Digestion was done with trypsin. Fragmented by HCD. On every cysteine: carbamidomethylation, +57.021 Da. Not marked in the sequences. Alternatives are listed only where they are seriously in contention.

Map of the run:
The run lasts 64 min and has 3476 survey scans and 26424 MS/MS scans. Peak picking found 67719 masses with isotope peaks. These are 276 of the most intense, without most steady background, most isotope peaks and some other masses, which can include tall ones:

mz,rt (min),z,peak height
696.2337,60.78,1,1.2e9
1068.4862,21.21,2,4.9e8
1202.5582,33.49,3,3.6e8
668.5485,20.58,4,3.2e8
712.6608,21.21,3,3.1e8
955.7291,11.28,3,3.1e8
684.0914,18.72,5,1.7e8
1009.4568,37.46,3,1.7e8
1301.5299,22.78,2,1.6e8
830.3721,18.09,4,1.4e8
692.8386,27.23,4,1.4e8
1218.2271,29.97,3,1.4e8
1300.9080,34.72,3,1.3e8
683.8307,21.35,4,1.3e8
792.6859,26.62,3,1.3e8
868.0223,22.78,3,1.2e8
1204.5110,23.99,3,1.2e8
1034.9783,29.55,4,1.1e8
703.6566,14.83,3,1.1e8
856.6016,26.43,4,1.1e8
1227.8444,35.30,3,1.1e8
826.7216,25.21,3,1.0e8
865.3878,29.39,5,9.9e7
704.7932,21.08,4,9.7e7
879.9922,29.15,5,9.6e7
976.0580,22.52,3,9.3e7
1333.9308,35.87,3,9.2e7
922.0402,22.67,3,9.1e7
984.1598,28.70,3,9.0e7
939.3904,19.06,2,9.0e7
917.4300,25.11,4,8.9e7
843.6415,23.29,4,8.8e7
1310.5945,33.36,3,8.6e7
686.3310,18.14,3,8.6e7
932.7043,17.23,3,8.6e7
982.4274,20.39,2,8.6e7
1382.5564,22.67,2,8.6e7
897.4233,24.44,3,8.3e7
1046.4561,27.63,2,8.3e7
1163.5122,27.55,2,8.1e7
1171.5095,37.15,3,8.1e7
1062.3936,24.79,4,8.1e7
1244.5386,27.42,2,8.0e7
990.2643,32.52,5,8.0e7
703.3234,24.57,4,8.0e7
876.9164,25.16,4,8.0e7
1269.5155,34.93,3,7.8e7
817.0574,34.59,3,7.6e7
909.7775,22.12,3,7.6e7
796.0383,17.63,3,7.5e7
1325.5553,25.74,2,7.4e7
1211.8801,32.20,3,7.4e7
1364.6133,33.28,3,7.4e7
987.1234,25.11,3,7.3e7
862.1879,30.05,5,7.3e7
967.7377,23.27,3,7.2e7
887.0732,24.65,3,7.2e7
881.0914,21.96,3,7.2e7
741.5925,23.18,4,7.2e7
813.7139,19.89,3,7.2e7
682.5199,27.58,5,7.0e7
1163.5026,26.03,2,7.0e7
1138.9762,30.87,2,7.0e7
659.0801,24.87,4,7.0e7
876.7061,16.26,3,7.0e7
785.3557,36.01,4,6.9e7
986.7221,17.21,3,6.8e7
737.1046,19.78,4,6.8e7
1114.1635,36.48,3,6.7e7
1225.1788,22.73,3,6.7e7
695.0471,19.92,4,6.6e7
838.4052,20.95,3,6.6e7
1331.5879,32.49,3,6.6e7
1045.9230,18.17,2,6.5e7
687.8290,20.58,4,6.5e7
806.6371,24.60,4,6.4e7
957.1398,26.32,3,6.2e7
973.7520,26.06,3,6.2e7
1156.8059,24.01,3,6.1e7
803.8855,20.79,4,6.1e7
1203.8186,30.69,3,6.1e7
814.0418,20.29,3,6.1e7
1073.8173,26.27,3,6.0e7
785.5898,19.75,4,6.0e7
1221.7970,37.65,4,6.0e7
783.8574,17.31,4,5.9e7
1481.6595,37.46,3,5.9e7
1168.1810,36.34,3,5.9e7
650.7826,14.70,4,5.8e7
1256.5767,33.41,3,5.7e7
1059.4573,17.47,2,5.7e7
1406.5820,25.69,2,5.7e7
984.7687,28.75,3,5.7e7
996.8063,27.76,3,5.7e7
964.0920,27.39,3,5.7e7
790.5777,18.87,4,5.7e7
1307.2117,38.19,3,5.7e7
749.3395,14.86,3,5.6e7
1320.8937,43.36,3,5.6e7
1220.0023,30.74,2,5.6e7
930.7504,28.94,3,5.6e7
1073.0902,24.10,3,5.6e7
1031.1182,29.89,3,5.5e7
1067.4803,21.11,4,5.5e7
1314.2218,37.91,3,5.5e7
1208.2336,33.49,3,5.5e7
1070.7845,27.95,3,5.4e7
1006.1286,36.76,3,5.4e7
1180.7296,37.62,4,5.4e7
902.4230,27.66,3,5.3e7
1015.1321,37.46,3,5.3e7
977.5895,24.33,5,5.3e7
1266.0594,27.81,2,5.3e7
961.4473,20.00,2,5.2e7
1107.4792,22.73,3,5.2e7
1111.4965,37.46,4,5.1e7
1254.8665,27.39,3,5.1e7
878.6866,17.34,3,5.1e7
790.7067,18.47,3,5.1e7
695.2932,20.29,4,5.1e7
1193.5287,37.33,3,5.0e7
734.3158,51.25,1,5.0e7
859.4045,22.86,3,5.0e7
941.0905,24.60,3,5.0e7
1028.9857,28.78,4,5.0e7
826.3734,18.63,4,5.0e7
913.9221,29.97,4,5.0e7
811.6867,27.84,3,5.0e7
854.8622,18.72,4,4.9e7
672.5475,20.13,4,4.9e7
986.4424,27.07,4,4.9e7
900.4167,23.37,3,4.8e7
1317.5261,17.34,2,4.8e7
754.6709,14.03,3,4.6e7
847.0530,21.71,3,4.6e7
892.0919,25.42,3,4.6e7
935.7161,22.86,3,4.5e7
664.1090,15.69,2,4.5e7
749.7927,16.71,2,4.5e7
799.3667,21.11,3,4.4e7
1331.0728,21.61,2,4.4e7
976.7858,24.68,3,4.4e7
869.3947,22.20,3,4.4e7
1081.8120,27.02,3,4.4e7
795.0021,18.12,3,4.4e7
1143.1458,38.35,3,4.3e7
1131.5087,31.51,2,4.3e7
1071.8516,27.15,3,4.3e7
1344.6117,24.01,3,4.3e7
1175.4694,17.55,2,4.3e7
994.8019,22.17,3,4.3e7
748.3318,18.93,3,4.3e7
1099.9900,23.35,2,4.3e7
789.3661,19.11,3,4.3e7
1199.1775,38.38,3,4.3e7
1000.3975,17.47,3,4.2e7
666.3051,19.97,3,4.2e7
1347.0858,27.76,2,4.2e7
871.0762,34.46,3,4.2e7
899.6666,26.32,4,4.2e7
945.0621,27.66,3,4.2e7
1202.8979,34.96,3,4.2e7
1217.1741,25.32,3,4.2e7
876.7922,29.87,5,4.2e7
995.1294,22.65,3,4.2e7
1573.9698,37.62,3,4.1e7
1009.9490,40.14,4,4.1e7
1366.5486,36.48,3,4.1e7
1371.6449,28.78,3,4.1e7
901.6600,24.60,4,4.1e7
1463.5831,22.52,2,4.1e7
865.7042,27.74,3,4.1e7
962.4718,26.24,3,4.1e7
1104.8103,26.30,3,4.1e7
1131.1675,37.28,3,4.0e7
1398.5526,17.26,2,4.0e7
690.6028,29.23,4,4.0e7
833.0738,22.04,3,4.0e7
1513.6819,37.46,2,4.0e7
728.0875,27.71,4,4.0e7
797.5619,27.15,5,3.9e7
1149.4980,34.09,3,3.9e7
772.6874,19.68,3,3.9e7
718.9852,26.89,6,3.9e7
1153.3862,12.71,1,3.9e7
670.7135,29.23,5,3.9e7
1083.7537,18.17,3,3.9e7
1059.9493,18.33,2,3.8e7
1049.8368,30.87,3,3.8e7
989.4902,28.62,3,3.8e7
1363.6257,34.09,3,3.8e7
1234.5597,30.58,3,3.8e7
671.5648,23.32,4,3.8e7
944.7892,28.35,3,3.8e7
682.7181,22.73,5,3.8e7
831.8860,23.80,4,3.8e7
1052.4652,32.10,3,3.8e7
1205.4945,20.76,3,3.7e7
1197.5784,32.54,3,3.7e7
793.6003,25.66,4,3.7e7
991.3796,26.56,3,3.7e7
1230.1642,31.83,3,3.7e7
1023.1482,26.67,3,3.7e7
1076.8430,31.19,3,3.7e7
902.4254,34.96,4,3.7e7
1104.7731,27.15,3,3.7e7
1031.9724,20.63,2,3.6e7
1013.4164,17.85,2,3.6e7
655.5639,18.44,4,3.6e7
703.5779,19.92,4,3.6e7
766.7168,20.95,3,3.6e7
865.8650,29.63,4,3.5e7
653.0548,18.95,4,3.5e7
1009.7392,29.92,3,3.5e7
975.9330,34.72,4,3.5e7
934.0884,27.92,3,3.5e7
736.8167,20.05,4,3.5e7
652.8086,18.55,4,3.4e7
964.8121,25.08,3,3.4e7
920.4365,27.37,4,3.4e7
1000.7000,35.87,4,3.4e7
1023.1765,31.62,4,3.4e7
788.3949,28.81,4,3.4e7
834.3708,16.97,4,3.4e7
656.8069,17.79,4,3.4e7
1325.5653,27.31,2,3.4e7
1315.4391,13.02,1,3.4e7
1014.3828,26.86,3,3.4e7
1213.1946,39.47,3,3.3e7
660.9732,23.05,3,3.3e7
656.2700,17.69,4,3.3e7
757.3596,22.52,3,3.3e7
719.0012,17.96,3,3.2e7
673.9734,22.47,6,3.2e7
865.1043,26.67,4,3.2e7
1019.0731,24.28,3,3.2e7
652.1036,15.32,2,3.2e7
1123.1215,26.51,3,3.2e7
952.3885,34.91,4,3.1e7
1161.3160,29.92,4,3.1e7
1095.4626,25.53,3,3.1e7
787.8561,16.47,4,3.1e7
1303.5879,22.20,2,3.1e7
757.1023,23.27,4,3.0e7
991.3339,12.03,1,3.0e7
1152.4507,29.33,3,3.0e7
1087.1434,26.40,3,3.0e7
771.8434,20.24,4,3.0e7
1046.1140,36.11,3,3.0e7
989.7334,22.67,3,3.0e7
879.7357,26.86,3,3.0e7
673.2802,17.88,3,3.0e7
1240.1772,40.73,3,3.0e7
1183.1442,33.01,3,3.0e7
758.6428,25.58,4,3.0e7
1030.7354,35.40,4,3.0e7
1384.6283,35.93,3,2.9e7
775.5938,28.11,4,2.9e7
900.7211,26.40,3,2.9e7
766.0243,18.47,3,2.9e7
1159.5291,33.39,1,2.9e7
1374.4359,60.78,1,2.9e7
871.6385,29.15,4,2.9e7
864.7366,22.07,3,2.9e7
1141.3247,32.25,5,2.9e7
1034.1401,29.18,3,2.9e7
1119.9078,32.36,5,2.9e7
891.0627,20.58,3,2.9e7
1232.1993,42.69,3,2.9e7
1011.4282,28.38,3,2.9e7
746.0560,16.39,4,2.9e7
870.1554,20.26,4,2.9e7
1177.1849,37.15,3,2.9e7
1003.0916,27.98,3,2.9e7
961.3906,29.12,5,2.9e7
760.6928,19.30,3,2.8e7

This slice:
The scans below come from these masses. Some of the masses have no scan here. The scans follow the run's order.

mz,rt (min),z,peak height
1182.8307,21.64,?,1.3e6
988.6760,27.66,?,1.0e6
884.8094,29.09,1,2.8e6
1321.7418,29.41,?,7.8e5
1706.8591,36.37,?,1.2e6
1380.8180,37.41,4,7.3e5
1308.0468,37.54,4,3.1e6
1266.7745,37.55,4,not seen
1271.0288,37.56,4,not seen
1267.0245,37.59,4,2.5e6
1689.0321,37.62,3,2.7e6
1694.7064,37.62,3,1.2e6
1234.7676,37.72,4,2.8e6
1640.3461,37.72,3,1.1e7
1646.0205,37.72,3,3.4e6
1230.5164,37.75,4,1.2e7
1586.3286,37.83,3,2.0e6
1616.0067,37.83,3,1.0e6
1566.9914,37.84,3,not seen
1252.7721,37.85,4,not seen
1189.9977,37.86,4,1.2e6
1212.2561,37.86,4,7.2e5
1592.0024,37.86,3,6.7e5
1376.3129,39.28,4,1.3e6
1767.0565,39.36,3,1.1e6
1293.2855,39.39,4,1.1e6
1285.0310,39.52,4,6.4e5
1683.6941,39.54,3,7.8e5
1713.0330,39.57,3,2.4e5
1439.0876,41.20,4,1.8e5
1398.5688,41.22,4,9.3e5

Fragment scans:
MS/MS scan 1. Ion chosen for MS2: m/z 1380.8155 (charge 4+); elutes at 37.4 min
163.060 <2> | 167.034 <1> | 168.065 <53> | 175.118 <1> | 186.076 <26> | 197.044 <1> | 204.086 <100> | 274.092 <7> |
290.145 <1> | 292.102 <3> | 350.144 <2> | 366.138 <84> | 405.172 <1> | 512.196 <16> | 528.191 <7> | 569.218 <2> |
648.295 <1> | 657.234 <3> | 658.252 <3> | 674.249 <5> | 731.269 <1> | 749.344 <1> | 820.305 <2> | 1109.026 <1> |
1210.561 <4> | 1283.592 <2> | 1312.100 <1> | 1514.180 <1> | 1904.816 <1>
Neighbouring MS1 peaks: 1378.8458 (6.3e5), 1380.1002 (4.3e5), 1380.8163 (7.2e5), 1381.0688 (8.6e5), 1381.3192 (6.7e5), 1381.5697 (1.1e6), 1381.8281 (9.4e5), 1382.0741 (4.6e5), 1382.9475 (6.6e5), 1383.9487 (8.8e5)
Suggested sequence: SLGSGGSVSQLFSNFTGSVDDR carrying about 3301 Da of N-glycan of unsettled composition, taking the precursor as the M+2 isotope peak, strong
Matched peaks: 168.07: ox HexNAc-2H2O; 175.12: y1+; 186.08: ox HexNAc-H2O; 204.09: ox HexNAc; 274.09: ox NeuAc-H2O; 290.15: y2+; 292.10: ox NeuAc; 366.14: ox HexHexNAc; 405.17: y3+; 512.20: ox HexHexNAcFuc; 528.19: ox Hex2HexNAc; 648.30: y6+; 657.23: ox HexHexNAcNeuAc; 749.34: y7+; 1109.03: Y0++; 1210.56: Y1++; 1283.59: Y1+Fuc++; 1312.10: Y2++

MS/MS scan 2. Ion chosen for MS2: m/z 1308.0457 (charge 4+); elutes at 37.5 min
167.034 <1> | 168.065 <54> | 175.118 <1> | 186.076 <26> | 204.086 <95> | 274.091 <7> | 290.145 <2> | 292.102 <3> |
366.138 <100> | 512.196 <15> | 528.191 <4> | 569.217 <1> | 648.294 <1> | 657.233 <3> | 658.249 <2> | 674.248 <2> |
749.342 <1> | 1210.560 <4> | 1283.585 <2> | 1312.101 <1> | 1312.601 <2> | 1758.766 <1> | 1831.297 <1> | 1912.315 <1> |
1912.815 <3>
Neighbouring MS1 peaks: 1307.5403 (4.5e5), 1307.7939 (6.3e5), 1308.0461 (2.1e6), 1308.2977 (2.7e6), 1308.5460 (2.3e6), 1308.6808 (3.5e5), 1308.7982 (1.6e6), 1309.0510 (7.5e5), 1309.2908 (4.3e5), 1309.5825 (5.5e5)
Suggested sequence: no peptide assigned

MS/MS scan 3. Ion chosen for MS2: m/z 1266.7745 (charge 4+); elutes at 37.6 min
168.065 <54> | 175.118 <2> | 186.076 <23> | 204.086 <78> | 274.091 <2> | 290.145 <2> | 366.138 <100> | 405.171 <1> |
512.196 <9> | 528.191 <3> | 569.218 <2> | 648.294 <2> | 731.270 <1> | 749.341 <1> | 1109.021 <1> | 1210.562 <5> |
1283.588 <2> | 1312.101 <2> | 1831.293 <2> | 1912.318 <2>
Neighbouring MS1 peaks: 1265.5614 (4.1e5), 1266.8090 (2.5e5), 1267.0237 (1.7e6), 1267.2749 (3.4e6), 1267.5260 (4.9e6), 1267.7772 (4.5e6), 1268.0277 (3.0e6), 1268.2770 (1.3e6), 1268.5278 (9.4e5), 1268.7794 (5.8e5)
Suggested sequence: SLGSGGSVSQLFSNFTGSVDDR with an N-glycan of about 2847 Da, composition not settled, strong
Matched peaks: 168.07: ox HexNAc-2H2O; 175.12: y1+; 186.08: ox HexNAc-H2O; 204.09: ox HexNAc; 274.09: ox NeuAc-H2O; 290.15: y2+; 366.14: ox HexHexNAc; 405.17: y3+; 528.19: ox Hex2HexNAc; 648.29: y6+; 749.34: y7+; 1109.02: Y0++; 1210.56: Y1++; 1312.10: Y2++

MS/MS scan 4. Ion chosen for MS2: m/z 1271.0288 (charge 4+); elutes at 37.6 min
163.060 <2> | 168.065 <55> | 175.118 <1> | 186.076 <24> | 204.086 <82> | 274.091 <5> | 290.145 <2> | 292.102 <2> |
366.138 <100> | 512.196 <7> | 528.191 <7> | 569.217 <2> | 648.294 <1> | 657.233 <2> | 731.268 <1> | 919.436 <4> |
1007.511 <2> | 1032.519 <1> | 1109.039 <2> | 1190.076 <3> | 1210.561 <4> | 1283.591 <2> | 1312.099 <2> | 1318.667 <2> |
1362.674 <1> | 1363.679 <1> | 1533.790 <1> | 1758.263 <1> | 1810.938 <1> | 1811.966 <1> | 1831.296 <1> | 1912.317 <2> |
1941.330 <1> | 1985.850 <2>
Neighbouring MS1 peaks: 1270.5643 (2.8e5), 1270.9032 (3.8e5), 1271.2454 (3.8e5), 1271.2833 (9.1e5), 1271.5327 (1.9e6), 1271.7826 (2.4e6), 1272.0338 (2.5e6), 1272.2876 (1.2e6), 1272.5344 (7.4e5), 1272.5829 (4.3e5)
Suggested sequence: none found

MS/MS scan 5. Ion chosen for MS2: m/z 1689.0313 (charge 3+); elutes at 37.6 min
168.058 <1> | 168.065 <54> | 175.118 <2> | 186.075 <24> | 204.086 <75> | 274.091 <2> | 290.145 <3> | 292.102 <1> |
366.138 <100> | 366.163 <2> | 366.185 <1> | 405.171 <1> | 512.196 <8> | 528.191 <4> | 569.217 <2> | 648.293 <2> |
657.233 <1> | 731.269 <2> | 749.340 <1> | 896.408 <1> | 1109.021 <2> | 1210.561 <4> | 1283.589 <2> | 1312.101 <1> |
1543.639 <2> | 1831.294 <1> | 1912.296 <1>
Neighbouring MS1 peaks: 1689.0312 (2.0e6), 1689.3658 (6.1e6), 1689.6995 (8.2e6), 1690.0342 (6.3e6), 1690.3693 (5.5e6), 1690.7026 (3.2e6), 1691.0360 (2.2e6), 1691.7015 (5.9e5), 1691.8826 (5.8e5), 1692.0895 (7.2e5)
Suggested sequence: SLGSGGSVSQLFSNFTGSVDDR, glycosylated (about 2848 Da of glycan, composition uncertain), strong
Matched peaks: 168.07: ox HexNAc-2H2O; 175.12: y1+; 186.08: ox HexNAc-H2O; 204.09: ox HexNAc; 290.15: y2+; 366.14: ox HexHexNAc; 405.17: y3+; 512.20: ox HexHexNAcFuc; 528.19: ox Hex2HexNAc; 648.29: y6+; 749.34: y7+; 896.41: y8+; 1109.02: Y0++; 1210.56: Y1++; 1283.59: Y1+Fuc++; 1312.10: Y2++

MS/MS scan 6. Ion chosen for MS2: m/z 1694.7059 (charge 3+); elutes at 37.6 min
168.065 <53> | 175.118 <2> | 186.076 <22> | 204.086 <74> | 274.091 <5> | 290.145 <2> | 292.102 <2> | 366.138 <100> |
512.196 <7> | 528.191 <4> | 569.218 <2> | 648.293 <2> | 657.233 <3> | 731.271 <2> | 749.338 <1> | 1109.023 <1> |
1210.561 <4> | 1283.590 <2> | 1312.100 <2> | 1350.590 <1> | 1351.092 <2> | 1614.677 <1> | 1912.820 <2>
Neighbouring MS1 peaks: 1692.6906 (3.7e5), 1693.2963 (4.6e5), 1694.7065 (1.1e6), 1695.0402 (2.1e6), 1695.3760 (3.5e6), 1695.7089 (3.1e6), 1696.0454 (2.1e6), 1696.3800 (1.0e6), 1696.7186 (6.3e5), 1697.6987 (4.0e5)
Suggested sequence: not identified

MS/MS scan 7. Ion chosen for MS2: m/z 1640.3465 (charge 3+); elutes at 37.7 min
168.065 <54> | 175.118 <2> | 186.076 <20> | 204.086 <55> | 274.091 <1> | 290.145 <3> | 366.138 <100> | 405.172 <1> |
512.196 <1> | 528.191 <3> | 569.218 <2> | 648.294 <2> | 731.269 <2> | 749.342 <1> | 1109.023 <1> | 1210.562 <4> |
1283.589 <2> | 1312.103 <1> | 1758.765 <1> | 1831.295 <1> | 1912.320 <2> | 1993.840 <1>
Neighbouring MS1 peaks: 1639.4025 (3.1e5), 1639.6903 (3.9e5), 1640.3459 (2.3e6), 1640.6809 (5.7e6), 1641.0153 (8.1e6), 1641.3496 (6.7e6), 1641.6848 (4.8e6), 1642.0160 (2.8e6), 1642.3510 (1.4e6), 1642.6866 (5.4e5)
Suggested sequence: SLGSGGSVSQLFSN[Glycan:HexNAc7Hex7Fuc1]FTGSVDDR, strong
Matched peaks: 168.07: ox HexNAc-2H2O; 175.12: y1+; 186.08: ox HexNAc-H2O; 204.09: ox HexNAc; 290.15: y2+; 366.14: ox HexHexNAc; 405.17: y3+; 512.20: ox HexHexNAcFuc; 528.19: ox Hex2HexNAc; 648.29: y6+; 749.34: y7+; 1109.02: Y0++; 1210.56: Y1++; 1283.59: Y1+Fuc++; 1312.10: Y2++

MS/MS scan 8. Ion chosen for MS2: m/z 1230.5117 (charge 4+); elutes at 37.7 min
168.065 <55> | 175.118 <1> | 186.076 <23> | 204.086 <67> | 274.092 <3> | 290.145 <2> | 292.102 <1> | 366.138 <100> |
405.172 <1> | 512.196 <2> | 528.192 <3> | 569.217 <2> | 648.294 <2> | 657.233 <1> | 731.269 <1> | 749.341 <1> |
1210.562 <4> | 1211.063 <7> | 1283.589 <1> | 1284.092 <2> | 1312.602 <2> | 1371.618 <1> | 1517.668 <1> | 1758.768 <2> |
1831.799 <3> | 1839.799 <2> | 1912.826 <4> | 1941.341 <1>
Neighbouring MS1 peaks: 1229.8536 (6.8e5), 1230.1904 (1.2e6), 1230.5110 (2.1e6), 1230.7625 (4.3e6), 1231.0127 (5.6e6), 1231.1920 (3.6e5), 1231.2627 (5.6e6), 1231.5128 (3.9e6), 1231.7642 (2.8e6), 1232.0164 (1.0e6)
Suggested sequence: SLGSGGSVSQLFSNFTGSVDDR with an N-glycan of about 2702 Da, composition not settled, strong
Matched peaks: 168.07: ox HexNAc-2H2O; 175.12: y1+; 186.08: ox HexNAc-H2O; 204.09: ox HexNAc; 290.15: y2+; 366.14: ox HexHexNAc; 405.17: y3+; 512.20: ox HexHexNAcFuc; 528.19: ox Hex2HexNAc; 648.29: y6+; 749.34: y7+; 1210.56: Y1++; 1211.06: Y1++ 13C; 1283.59: Y1+Fuc++; 1284.09: Y1+Fuc++ 13C

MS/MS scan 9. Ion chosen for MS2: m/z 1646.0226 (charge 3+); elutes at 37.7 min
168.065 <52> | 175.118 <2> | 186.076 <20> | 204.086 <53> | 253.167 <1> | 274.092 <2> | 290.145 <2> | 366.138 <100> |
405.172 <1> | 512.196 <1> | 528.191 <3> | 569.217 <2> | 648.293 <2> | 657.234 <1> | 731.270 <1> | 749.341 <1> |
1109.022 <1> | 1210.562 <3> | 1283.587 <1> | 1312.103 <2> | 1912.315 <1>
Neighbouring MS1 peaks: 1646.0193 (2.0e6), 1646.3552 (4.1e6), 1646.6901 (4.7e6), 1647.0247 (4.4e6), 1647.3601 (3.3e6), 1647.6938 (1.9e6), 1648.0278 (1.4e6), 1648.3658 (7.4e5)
Suggested sequence: SLGSGGSVSQLFSNFTGSVDDR plus an N-glycan near 2718 Da; its composition is open, taking the precursor as the M+1 isotope peak, strong
Matched peaks: 168.07: ox HexNAc-2H2O; 175.12: y1+; 186.08: ox HexNAc-H2O; 204.09: ox HexNAc; 290.15: y2+; 366.14: ox HexHexNAc; 405.17: y3+; 528.19: ox Hex2HexNAc; 648.29: y6+; 749.34: y7+; 1109.02: Y0++; 1210.56: Y1++; 1312.10: Y2++

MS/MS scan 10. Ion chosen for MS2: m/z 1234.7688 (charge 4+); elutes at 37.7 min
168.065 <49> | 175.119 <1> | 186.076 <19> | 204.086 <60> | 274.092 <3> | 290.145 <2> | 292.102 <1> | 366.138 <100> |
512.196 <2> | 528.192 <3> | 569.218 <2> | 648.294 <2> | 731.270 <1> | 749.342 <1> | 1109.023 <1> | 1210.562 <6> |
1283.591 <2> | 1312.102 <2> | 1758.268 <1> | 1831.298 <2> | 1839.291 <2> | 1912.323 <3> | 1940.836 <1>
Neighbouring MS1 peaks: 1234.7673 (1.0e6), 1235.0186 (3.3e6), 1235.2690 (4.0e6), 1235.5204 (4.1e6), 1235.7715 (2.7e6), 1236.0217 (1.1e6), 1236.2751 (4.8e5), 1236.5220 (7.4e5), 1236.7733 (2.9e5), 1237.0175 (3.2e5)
Suggested sequence: unassigned

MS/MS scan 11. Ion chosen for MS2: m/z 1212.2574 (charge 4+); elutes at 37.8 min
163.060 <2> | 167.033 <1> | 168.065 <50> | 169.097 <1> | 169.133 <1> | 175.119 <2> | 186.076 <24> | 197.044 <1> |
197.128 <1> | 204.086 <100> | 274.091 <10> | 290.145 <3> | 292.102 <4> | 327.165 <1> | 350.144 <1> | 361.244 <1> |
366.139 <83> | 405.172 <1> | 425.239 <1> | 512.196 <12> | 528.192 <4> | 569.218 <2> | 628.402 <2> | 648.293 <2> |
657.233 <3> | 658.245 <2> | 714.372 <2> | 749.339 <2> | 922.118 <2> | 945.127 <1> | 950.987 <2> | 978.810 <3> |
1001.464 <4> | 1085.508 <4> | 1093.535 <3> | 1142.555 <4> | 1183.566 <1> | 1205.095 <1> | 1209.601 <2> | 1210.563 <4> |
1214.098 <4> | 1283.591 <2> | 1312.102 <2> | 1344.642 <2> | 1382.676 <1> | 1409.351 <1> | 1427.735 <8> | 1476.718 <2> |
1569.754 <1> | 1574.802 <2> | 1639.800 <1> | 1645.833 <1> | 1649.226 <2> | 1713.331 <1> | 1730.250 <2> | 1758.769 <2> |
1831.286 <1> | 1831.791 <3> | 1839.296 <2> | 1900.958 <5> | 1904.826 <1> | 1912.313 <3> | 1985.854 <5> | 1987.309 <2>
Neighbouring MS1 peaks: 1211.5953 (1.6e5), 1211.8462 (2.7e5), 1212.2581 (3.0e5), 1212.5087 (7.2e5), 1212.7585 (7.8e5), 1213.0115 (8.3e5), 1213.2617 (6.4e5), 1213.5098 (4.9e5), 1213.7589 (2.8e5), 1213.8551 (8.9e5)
Suggested sequence: SLGSGGSVSQLFSN[Glycan:HexNAc6Hex6Fuc1NeuAc1]FTGSVDDR as its M+1 isotope, strong
Matched peaks: 168.07: ox HexNAc-2H2O; 175.12: y1+; 186.08: ox HexNAc-H2O; 204.09: ox HexNAc; 274.09: ox NeuAc-H2O; 290.15: y2+; 292.10: ox NeuAc; 327.17: b4-H2O+; 366.14: ox HexHexNAc; 405.17: y3+; 512.20: ox HexHexNAcFuc; 528.19: ox Hex2HexNAc; 648.29: y6+; 657.23: ox HexHexNAcNeuAc; 749.34: y7+; 1210.56: Y1++; 1283.59: Y1+Fuc++; 1312.10: Y2++; 1569.75: b16+

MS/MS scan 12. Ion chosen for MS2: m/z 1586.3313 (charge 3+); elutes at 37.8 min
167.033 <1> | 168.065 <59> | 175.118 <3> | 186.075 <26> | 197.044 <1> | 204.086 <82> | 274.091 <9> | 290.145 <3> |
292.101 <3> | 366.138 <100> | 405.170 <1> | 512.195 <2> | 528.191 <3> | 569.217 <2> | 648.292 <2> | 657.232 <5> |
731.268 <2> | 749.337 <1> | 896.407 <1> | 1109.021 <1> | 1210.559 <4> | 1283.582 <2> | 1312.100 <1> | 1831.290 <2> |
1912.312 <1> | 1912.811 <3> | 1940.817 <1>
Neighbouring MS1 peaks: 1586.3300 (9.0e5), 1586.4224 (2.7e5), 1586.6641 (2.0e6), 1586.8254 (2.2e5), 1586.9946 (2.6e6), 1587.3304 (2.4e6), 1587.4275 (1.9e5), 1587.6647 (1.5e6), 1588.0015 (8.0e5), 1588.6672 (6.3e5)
Suggested sequence: SLGSGGSVSQLFSNFTGSVDDR plus an N-glycan near 2540 Da; its composition is open, strong
Matched peaks: 168.07: ox HexNAc-2H2O; 175.12: y1+; 186.08: ox HexNAc-H2O; 204.09: ox HexNAc; 290.15: y2+; 366.14: ox HexHexNAc; 405.17: y3+; 512.20: ox HexHexNAcFuc; 528.19: ox Hex2HexNAc; 648.29: y6+; 749.34: y7+; 896.41: y8+; 1109.02: Y0++; 1210.56: Y1++; 1283.58: Y1+Fuc++; 1312.10: Y2++

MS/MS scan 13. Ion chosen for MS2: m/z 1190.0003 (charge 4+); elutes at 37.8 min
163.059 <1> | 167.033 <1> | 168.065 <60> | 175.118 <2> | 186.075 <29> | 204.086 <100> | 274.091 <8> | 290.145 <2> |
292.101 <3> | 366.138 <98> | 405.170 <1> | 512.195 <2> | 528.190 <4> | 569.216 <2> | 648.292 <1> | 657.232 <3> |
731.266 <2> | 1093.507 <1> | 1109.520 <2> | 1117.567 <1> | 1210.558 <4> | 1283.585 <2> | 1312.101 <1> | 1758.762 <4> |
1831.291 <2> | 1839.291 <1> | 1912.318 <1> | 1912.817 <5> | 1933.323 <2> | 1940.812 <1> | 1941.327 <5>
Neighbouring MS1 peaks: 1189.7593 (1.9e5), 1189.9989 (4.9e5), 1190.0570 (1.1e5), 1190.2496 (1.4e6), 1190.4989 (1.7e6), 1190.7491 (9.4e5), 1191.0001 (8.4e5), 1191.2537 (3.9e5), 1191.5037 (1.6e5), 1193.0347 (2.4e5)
Suggested sequence: no confident match

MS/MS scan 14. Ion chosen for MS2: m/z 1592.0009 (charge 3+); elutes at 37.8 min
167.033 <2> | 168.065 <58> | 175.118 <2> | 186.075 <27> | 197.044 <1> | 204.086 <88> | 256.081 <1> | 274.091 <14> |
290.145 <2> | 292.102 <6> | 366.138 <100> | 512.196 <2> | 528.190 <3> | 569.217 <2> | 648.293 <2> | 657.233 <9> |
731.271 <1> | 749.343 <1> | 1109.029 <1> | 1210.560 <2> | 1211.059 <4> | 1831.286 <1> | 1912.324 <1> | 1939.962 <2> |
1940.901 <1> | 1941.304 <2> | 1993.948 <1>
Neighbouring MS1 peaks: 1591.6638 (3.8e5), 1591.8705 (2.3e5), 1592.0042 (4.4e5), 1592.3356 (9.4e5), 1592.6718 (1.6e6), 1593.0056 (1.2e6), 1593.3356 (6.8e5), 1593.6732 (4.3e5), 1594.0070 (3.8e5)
Suggested sequence: no peptide assigned

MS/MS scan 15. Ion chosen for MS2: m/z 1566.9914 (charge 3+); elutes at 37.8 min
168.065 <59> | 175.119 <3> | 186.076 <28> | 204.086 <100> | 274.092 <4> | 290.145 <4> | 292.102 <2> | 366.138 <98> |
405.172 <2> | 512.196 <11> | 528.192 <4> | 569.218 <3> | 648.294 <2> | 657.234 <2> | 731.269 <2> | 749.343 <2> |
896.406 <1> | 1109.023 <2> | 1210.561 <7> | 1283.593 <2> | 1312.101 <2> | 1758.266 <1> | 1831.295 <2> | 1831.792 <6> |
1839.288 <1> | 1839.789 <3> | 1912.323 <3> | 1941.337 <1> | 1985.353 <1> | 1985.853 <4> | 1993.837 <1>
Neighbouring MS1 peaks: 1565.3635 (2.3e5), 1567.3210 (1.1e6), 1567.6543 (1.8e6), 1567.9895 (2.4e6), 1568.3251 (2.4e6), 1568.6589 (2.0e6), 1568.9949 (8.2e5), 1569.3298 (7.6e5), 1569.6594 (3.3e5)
Suggested sequence: SLGSGGSVSQLFSNFTGSVDDR with an N-glycan of about 2482 Da, composition not settled, strong
Matched peaks: 168.07: ox HexNAc-2H2O; 175.12: y1+; 186.08: ox HexNAc-H2O; 204.09: ox HexNAc; 274.09: ox NeuAc-H2O; 290.15: y2+; 292.10: ox NeuAc; 366.14: ox HexHexNAc; 405.17: y3+; 528.19: ox Hex2HexNAc; 648.29: y6+; 657.23: ox HexHexNAcNeuAc; 749.34: y7+; 896.41: y8+; 1109.02: Y0++; 1210.56: Y1++; 1312.10: Y2++

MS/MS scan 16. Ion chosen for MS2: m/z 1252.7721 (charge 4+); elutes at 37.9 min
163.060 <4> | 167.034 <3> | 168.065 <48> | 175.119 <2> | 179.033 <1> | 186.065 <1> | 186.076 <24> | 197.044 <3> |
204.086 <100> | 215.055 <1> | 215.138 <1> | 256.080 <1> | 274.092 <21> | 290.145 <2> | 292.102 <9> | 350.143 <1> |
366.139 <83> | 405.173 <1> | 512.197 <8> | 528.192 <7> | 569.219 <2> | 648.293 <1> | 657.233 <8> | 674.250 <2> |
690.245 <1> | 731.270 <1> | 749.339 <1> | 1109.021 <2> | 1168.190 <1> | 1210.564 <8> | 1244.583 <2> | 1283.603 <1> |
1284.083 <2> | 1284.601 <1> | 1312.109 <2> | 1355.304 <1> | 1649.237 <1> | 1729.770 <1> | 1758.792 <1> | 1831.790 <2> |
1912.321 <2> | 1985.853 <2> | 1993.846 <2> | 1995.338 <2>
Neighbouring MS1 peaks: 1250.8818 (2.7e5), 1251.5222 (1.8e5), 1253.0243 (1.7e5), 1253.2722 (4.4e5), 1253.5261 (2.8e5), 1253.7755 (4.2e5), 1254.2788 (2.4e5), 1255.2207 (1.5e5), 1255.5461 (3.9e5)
Suggested sequence: SLGSGGSVSQLFSN[Glycan:HexNAc6Hex7Fuc1NeuAc1]FTGSVDDR as its M+1 isotope, strong
Matched peaks: 168.07: ox HexNAc-2H2O; 175.12: y1+; 186.08: ox HexNAc-H2O; 204.09: ox HexNAc; 274.09: ox NeuAc-H2O; 290.15: y2+; 292.10: ox NeuAc; 366.14: ox HexHexNAc; 405.17: y3+; 512.20: ox HexHexNAcFuc; 528.19: ox Hex2HexNAc; 648.29: y6+; 657.23: ox HexHexNAcNeuAc; 749.34: y7+; 1109.02: Y0++; 1210.56: Y1++; 1312.11: Y2++

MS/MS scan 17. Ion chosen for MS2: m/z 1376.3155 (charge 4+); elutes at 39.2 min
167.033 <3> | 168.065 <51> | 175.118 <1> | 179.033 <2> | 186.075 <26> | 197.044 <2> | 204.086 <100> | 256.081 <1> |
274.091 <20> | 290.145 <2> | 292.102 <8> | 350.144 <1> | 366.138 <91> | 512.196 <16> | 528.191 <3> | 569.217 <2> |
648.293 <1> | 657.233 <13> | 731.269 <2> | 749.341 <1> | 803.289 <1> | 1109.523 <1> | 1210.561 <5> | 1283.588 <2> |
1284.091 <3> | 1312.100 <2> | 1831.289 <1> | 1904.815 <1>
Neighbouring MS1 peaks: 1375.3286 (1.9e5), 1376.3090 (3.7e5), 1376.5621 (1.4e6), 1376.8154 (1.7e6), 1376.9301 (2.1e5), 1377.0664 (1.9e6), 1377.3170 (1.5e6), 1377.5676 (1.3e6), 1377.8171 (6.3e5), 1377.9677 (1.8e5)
Suggested sequence: no confident match

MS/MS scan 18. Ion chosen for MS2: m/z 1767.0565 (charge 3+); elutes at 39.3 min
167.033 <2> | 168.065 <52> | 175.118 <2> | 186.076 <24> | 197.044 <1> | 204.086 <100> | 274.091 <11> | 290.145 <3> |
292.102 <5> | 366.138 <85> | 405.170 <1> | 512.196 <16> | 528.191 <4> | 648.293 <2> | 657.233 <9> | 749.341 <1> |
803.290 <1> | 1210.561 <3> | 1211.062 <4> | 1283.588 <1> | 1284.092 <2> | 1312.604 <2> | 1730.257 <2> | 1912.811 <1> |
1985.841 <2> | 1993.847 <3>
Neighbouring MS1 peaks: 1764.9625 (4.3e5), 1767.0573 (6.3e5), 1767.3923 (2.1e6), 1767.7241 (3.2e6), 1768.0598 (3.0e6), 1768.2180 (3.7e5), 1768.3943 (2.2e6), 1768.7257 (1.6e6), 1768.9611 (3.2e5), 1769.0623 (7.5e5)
Suggested sequence: SLGSGGSVSQLFSN[Glycan:HexNAc6Hex7Fuc1NeuAc2]FTGSVDDR as its M+1 isotope, strong
Matched peaks: 168.07: ox HexNAc-2H2O; 175.12: y1+; 186.08: ox HexNAc-H2O; 204.09: ox HexNAc; 274.09: ox NeuAc-H2O; 290.15: y2+; 292.10: ox NeuAc; 366.14: ox HexHexNAc; 405.17: y3+; 512.20: ox HexHexNAcFuc; 528.19: ox Hex2HexNAc; 648.29: y6+; 657.23: ox HexHexNAcNeuAc; 749.34: y7+; 1210.56: Y1++; 1211.06: Y1++ 13C; 1283.59: Y1+Fuc++; 1284.09: Y1+Fuc++ 13C

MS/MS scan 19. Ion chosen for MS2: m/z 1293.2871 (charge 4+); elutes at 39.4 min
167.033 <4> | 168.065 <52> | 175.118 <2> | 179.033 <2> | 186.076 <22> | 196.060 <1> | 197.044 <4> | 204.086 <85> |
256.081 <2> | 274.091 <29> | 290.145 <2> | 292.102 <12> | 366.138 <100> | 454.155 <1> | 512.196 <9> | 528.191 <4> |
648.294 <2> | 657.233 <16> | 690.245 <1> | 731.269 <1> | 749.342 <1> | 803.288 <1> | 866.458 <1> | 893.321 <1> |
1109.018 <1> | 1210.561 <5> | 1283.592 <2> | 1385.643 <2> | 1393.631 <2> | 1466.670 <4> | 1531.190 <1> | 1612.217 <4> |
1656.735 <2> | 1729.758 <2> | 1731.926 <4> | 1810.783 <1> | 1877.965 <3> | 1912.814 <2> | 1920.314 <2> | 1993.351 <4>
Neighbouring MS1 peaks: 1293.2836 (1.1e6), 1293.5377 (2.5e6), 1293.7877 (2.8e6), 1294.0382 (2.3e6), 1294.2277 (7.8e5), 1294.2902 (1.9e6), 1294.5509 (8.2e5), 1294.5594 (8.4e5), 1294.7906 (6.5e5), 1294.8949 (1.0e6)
Suggested sequence: unknown

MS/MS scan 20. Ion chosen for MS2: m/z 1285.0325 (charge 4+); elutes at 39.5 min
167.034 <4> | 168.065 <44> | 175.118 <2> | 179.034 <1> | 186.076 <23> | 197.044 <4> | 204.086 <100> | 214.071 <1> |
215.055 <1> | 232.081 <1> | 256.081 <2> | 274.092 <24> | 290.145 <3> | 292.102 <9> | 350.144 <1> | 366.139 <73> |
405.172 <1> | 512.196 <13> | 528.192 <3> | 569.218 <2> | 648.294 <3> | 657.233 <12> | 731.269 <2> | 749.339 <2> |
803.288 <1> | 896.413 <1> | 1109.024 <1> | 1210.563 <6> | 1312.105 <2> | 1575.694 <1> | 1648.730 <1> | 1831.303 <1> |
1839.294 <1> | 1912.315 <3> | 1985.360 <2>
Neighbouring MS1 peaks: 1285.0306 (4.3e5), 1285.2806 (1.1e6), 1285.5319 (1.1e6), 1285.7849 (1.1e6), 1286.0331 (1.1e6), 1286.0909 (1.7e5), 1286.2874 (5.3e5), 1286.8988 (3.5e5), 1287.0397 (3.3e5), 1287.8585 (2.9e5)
Suggested sequence: SLGSGGSVSQLFSN[Glycan:HexNAc6Hex6Fuc1NeuAc2]FTGSVDDR as its M+1 isotope, strong
Matched peaks: 168.07: ox HexNAc-2H2O; 175.12: y1+; 186.08: ox HexNAc-H2O; 204.09: ox HexNAc; 274.09: ox NeuAc-H2O; 290.15: y2+; 292.10: ox NeuAc; 366.14: ox HexHexNAc; 405.17: y3+; 512.20: ox HexHexNAcFuc; 528.19: ox Hex2HexNAc; 648.29: y6+; 657.23: ox HexHexNAcNeuAc; 749.34: y7+; 896.41: y8+; 1109.02: Y0++; 1210.56: Y1++; 1312.11: Y2++

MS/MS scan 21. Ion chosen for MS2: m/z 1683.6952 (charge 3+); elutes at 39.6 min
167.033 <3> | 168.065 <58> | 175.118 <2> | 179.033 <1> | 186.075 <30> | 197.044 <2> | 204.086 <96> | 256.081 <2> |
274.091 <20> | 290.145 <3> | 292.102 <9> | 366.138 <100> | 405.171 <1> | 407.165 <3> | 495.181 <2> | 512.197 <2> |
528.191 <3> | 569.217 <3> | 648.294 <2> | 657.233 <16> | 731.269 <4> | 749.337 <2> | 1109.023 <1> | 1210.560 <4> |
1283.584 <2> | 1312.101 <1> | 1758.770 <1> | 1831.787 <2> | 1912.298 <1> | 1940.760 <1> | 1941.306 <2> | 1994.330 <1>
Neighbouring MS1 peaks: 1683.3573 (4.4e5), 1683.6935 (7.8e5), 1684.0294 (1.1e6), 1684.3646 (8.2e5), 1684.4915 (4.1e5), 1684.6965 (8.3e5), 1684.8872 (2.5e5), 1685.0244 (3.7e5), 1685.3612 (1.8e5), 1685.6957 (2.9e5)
Suggested sequence: SLGSGGSVSQLFSN[Glycan:HexNAc7Hex6Fuc1NeuAc1]FTGSVDDR as its M+1 isotope, strong
Matched peaks: 168.07: ox HexNAc-2H2O; 175.12: y1+; 186.08: ox HexNAc-H2O; 204.09: ox HexNAc; 274.09: ox NeuAc-H2O; 290.15: y2+; 292.10: ox NeuAc; 366.14: ox HexHexNAc; 405.17: y3+; 512.20: ox HexHexNAcFuc; 528.19: ox Hex2HexNAc; 648.29: y6+; 657.23: ox HexHexNAcNeuAc; 749.34: y7+; 1109.02: Y0++; 1210.56: Y1++; 1283.58: Y1+Fuc++; 1312.10: Y2++

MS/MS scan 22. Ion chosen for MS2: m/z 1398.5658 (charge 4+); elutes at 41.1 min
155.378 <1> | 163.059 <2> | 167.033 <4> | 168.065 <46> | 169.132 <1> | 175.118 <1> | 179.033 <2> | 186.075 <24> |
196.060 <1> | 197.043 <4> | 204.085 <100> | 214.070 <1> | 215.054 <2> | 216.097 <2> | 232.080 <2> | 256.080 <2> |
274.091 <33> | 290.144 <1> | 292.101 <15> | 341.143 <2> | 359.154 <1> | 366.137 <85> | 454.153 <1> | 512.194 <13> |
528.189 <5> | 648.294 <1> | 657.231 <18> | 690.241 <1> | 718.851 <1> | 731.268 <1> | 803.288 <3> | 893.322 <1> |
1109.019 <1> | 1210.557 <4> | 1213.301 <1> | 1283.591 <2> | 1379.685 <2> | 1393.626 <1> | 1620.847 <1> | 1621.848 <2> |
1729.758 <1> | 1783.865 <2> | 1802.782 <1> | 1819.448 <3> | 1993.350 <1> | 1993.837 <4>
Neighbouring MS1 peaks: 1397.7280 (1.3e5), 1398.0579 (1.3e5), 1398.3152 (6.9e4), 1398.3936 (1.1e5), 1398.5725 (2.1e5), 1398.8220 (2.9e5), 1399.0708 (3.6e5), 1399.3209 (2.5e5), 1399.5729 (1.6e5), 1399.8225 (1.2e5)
Suggested sequence: not identified

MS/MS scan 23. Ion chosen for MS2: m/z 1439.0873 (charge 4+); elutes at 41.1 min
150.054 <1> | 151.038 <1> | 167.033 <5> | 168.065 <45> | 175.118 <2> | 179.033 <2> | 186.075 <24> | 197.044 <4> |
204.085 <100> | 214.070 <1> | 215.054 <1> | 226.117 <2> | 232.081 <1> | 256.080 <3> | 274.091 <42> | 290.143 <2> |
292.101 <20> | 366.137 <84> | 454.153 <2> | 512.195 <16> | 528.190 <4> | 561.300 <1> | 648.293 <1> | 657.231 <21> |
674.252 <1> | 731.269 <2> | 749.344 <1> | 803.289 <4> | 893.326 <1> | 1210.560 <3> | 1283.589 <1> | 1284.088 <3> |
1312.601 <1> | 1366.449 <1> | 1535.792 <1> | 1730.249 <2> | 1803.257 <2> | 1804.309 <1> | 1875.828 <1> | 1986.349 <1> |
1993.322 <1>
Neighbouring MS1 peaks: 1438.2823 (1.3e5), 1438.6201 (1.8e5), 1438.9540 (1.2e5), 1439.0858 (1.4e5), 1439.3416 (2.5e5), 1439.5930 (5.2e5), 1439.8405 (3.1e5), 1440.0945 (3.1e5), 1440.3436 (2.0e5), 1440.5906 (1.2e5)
Suggested sequence: none found

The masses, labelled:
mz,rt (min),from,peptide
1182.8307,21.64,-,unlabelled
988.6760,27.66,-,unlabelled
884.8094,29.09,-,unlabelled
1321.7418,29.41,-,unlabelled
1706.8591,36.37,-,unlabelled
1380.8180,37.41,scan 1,"SLGSGGSVSQLFSNFTGSVDDR with an N-glycan of about 3301 Da, composition not settled, taking the precursor as the M+2 isotope peak"
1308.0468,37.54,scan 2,unlabelled
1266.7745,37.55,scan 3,"SLGSGGSVSQLFSNFTGSVDDR, glycosylated (about 2847 Da of glycan, composition uncertain)"
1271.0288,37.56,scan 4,unlabelled
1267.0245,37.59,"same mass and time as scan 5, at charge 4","SLGSGGSVSQLFSNFTGSVDDR with an N-glycan of about 2848 Da, composition not settled"
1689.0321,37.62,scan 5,"SLGSGGSVSQLFSNFTGSVDDR with an N-glycan of about 2848 Da, composition not settled"
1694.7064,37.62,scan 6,unlabelled
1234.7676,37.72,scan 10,unlabelled
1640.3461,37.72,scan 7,SLGSGGSVSQLFSN[Glycan:HexNAc7Hex7Fuc1]FTGSVDDR
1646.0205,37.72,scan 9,"SLGSGGSVSQLFSNFTGSVDDR with an N-glycan of about 2718 Da, composition not settled, taking the precursor as the M+1 isotope peak"
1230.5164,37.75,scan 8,"SLGSGGSVSQLFSNFTGSVDDR, glycosylated (about 2702 Da of glycan, composition uncertain)"
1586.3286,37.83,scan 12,SLGSGGSVSQLFSNFTGSVDDR carrying about 2540 Da of N-glycan of unsettled composition
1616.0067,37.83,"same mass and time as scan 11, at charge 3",SLGSGGSVSQLFSN[Glycan:HexNAc6Hex6Fuc1NeuAc1]FTGSVDDR as its M+1 isotope
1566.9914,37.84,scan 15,"SLGSGGSVSQLFSNFTGSVDDR, glycosylated (about 2482 Da of glycan, composition uncertain)"
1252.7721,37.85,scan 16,SLGSGGSVSQLFSN[Glycan:HexNAc6Hex7Fuc1NeuAc1]FTGSVDDR as its M+1 isotope
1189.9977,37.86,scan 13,unlabelled
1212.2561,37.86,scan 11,SLGSGGSVSQLFSN[Glycan:HexNAc6Hex6Fuc1NeuAc1]FTGSVDDR as its M+1 isotope
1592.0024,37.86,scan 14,unlabelled
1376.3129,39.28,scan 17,unlabelled
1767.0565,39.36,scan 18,SLGSGGSVSQLFSN[Glycan:HexNAc6Hex7Fuc1NeuAc2]FTGSVDDR as its M+1 isotope
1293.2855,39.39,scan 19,unlabelled
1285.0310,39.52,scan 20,SLGSGGSVSQLFSN[Glycan:HexNAc6Hex6Fuc1NeuAc2]FTGSVDDR as its M+1 isotope
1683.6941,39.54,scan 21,SLGSGGSVSQLFSN[Glycan:HexNAc7Hex6Fuc1NeuAc1]FTGSVDDR as its M+1 isotope
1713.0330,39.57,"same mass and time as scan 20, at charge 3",SLGSGGSVSQLFSN[Glycan:HexNAc6Hex6Fuc1NeuAc2]FTGSVDDR as its M+1 isotope
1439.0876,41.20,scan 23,unlabelled
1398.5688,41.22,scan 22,unlabelled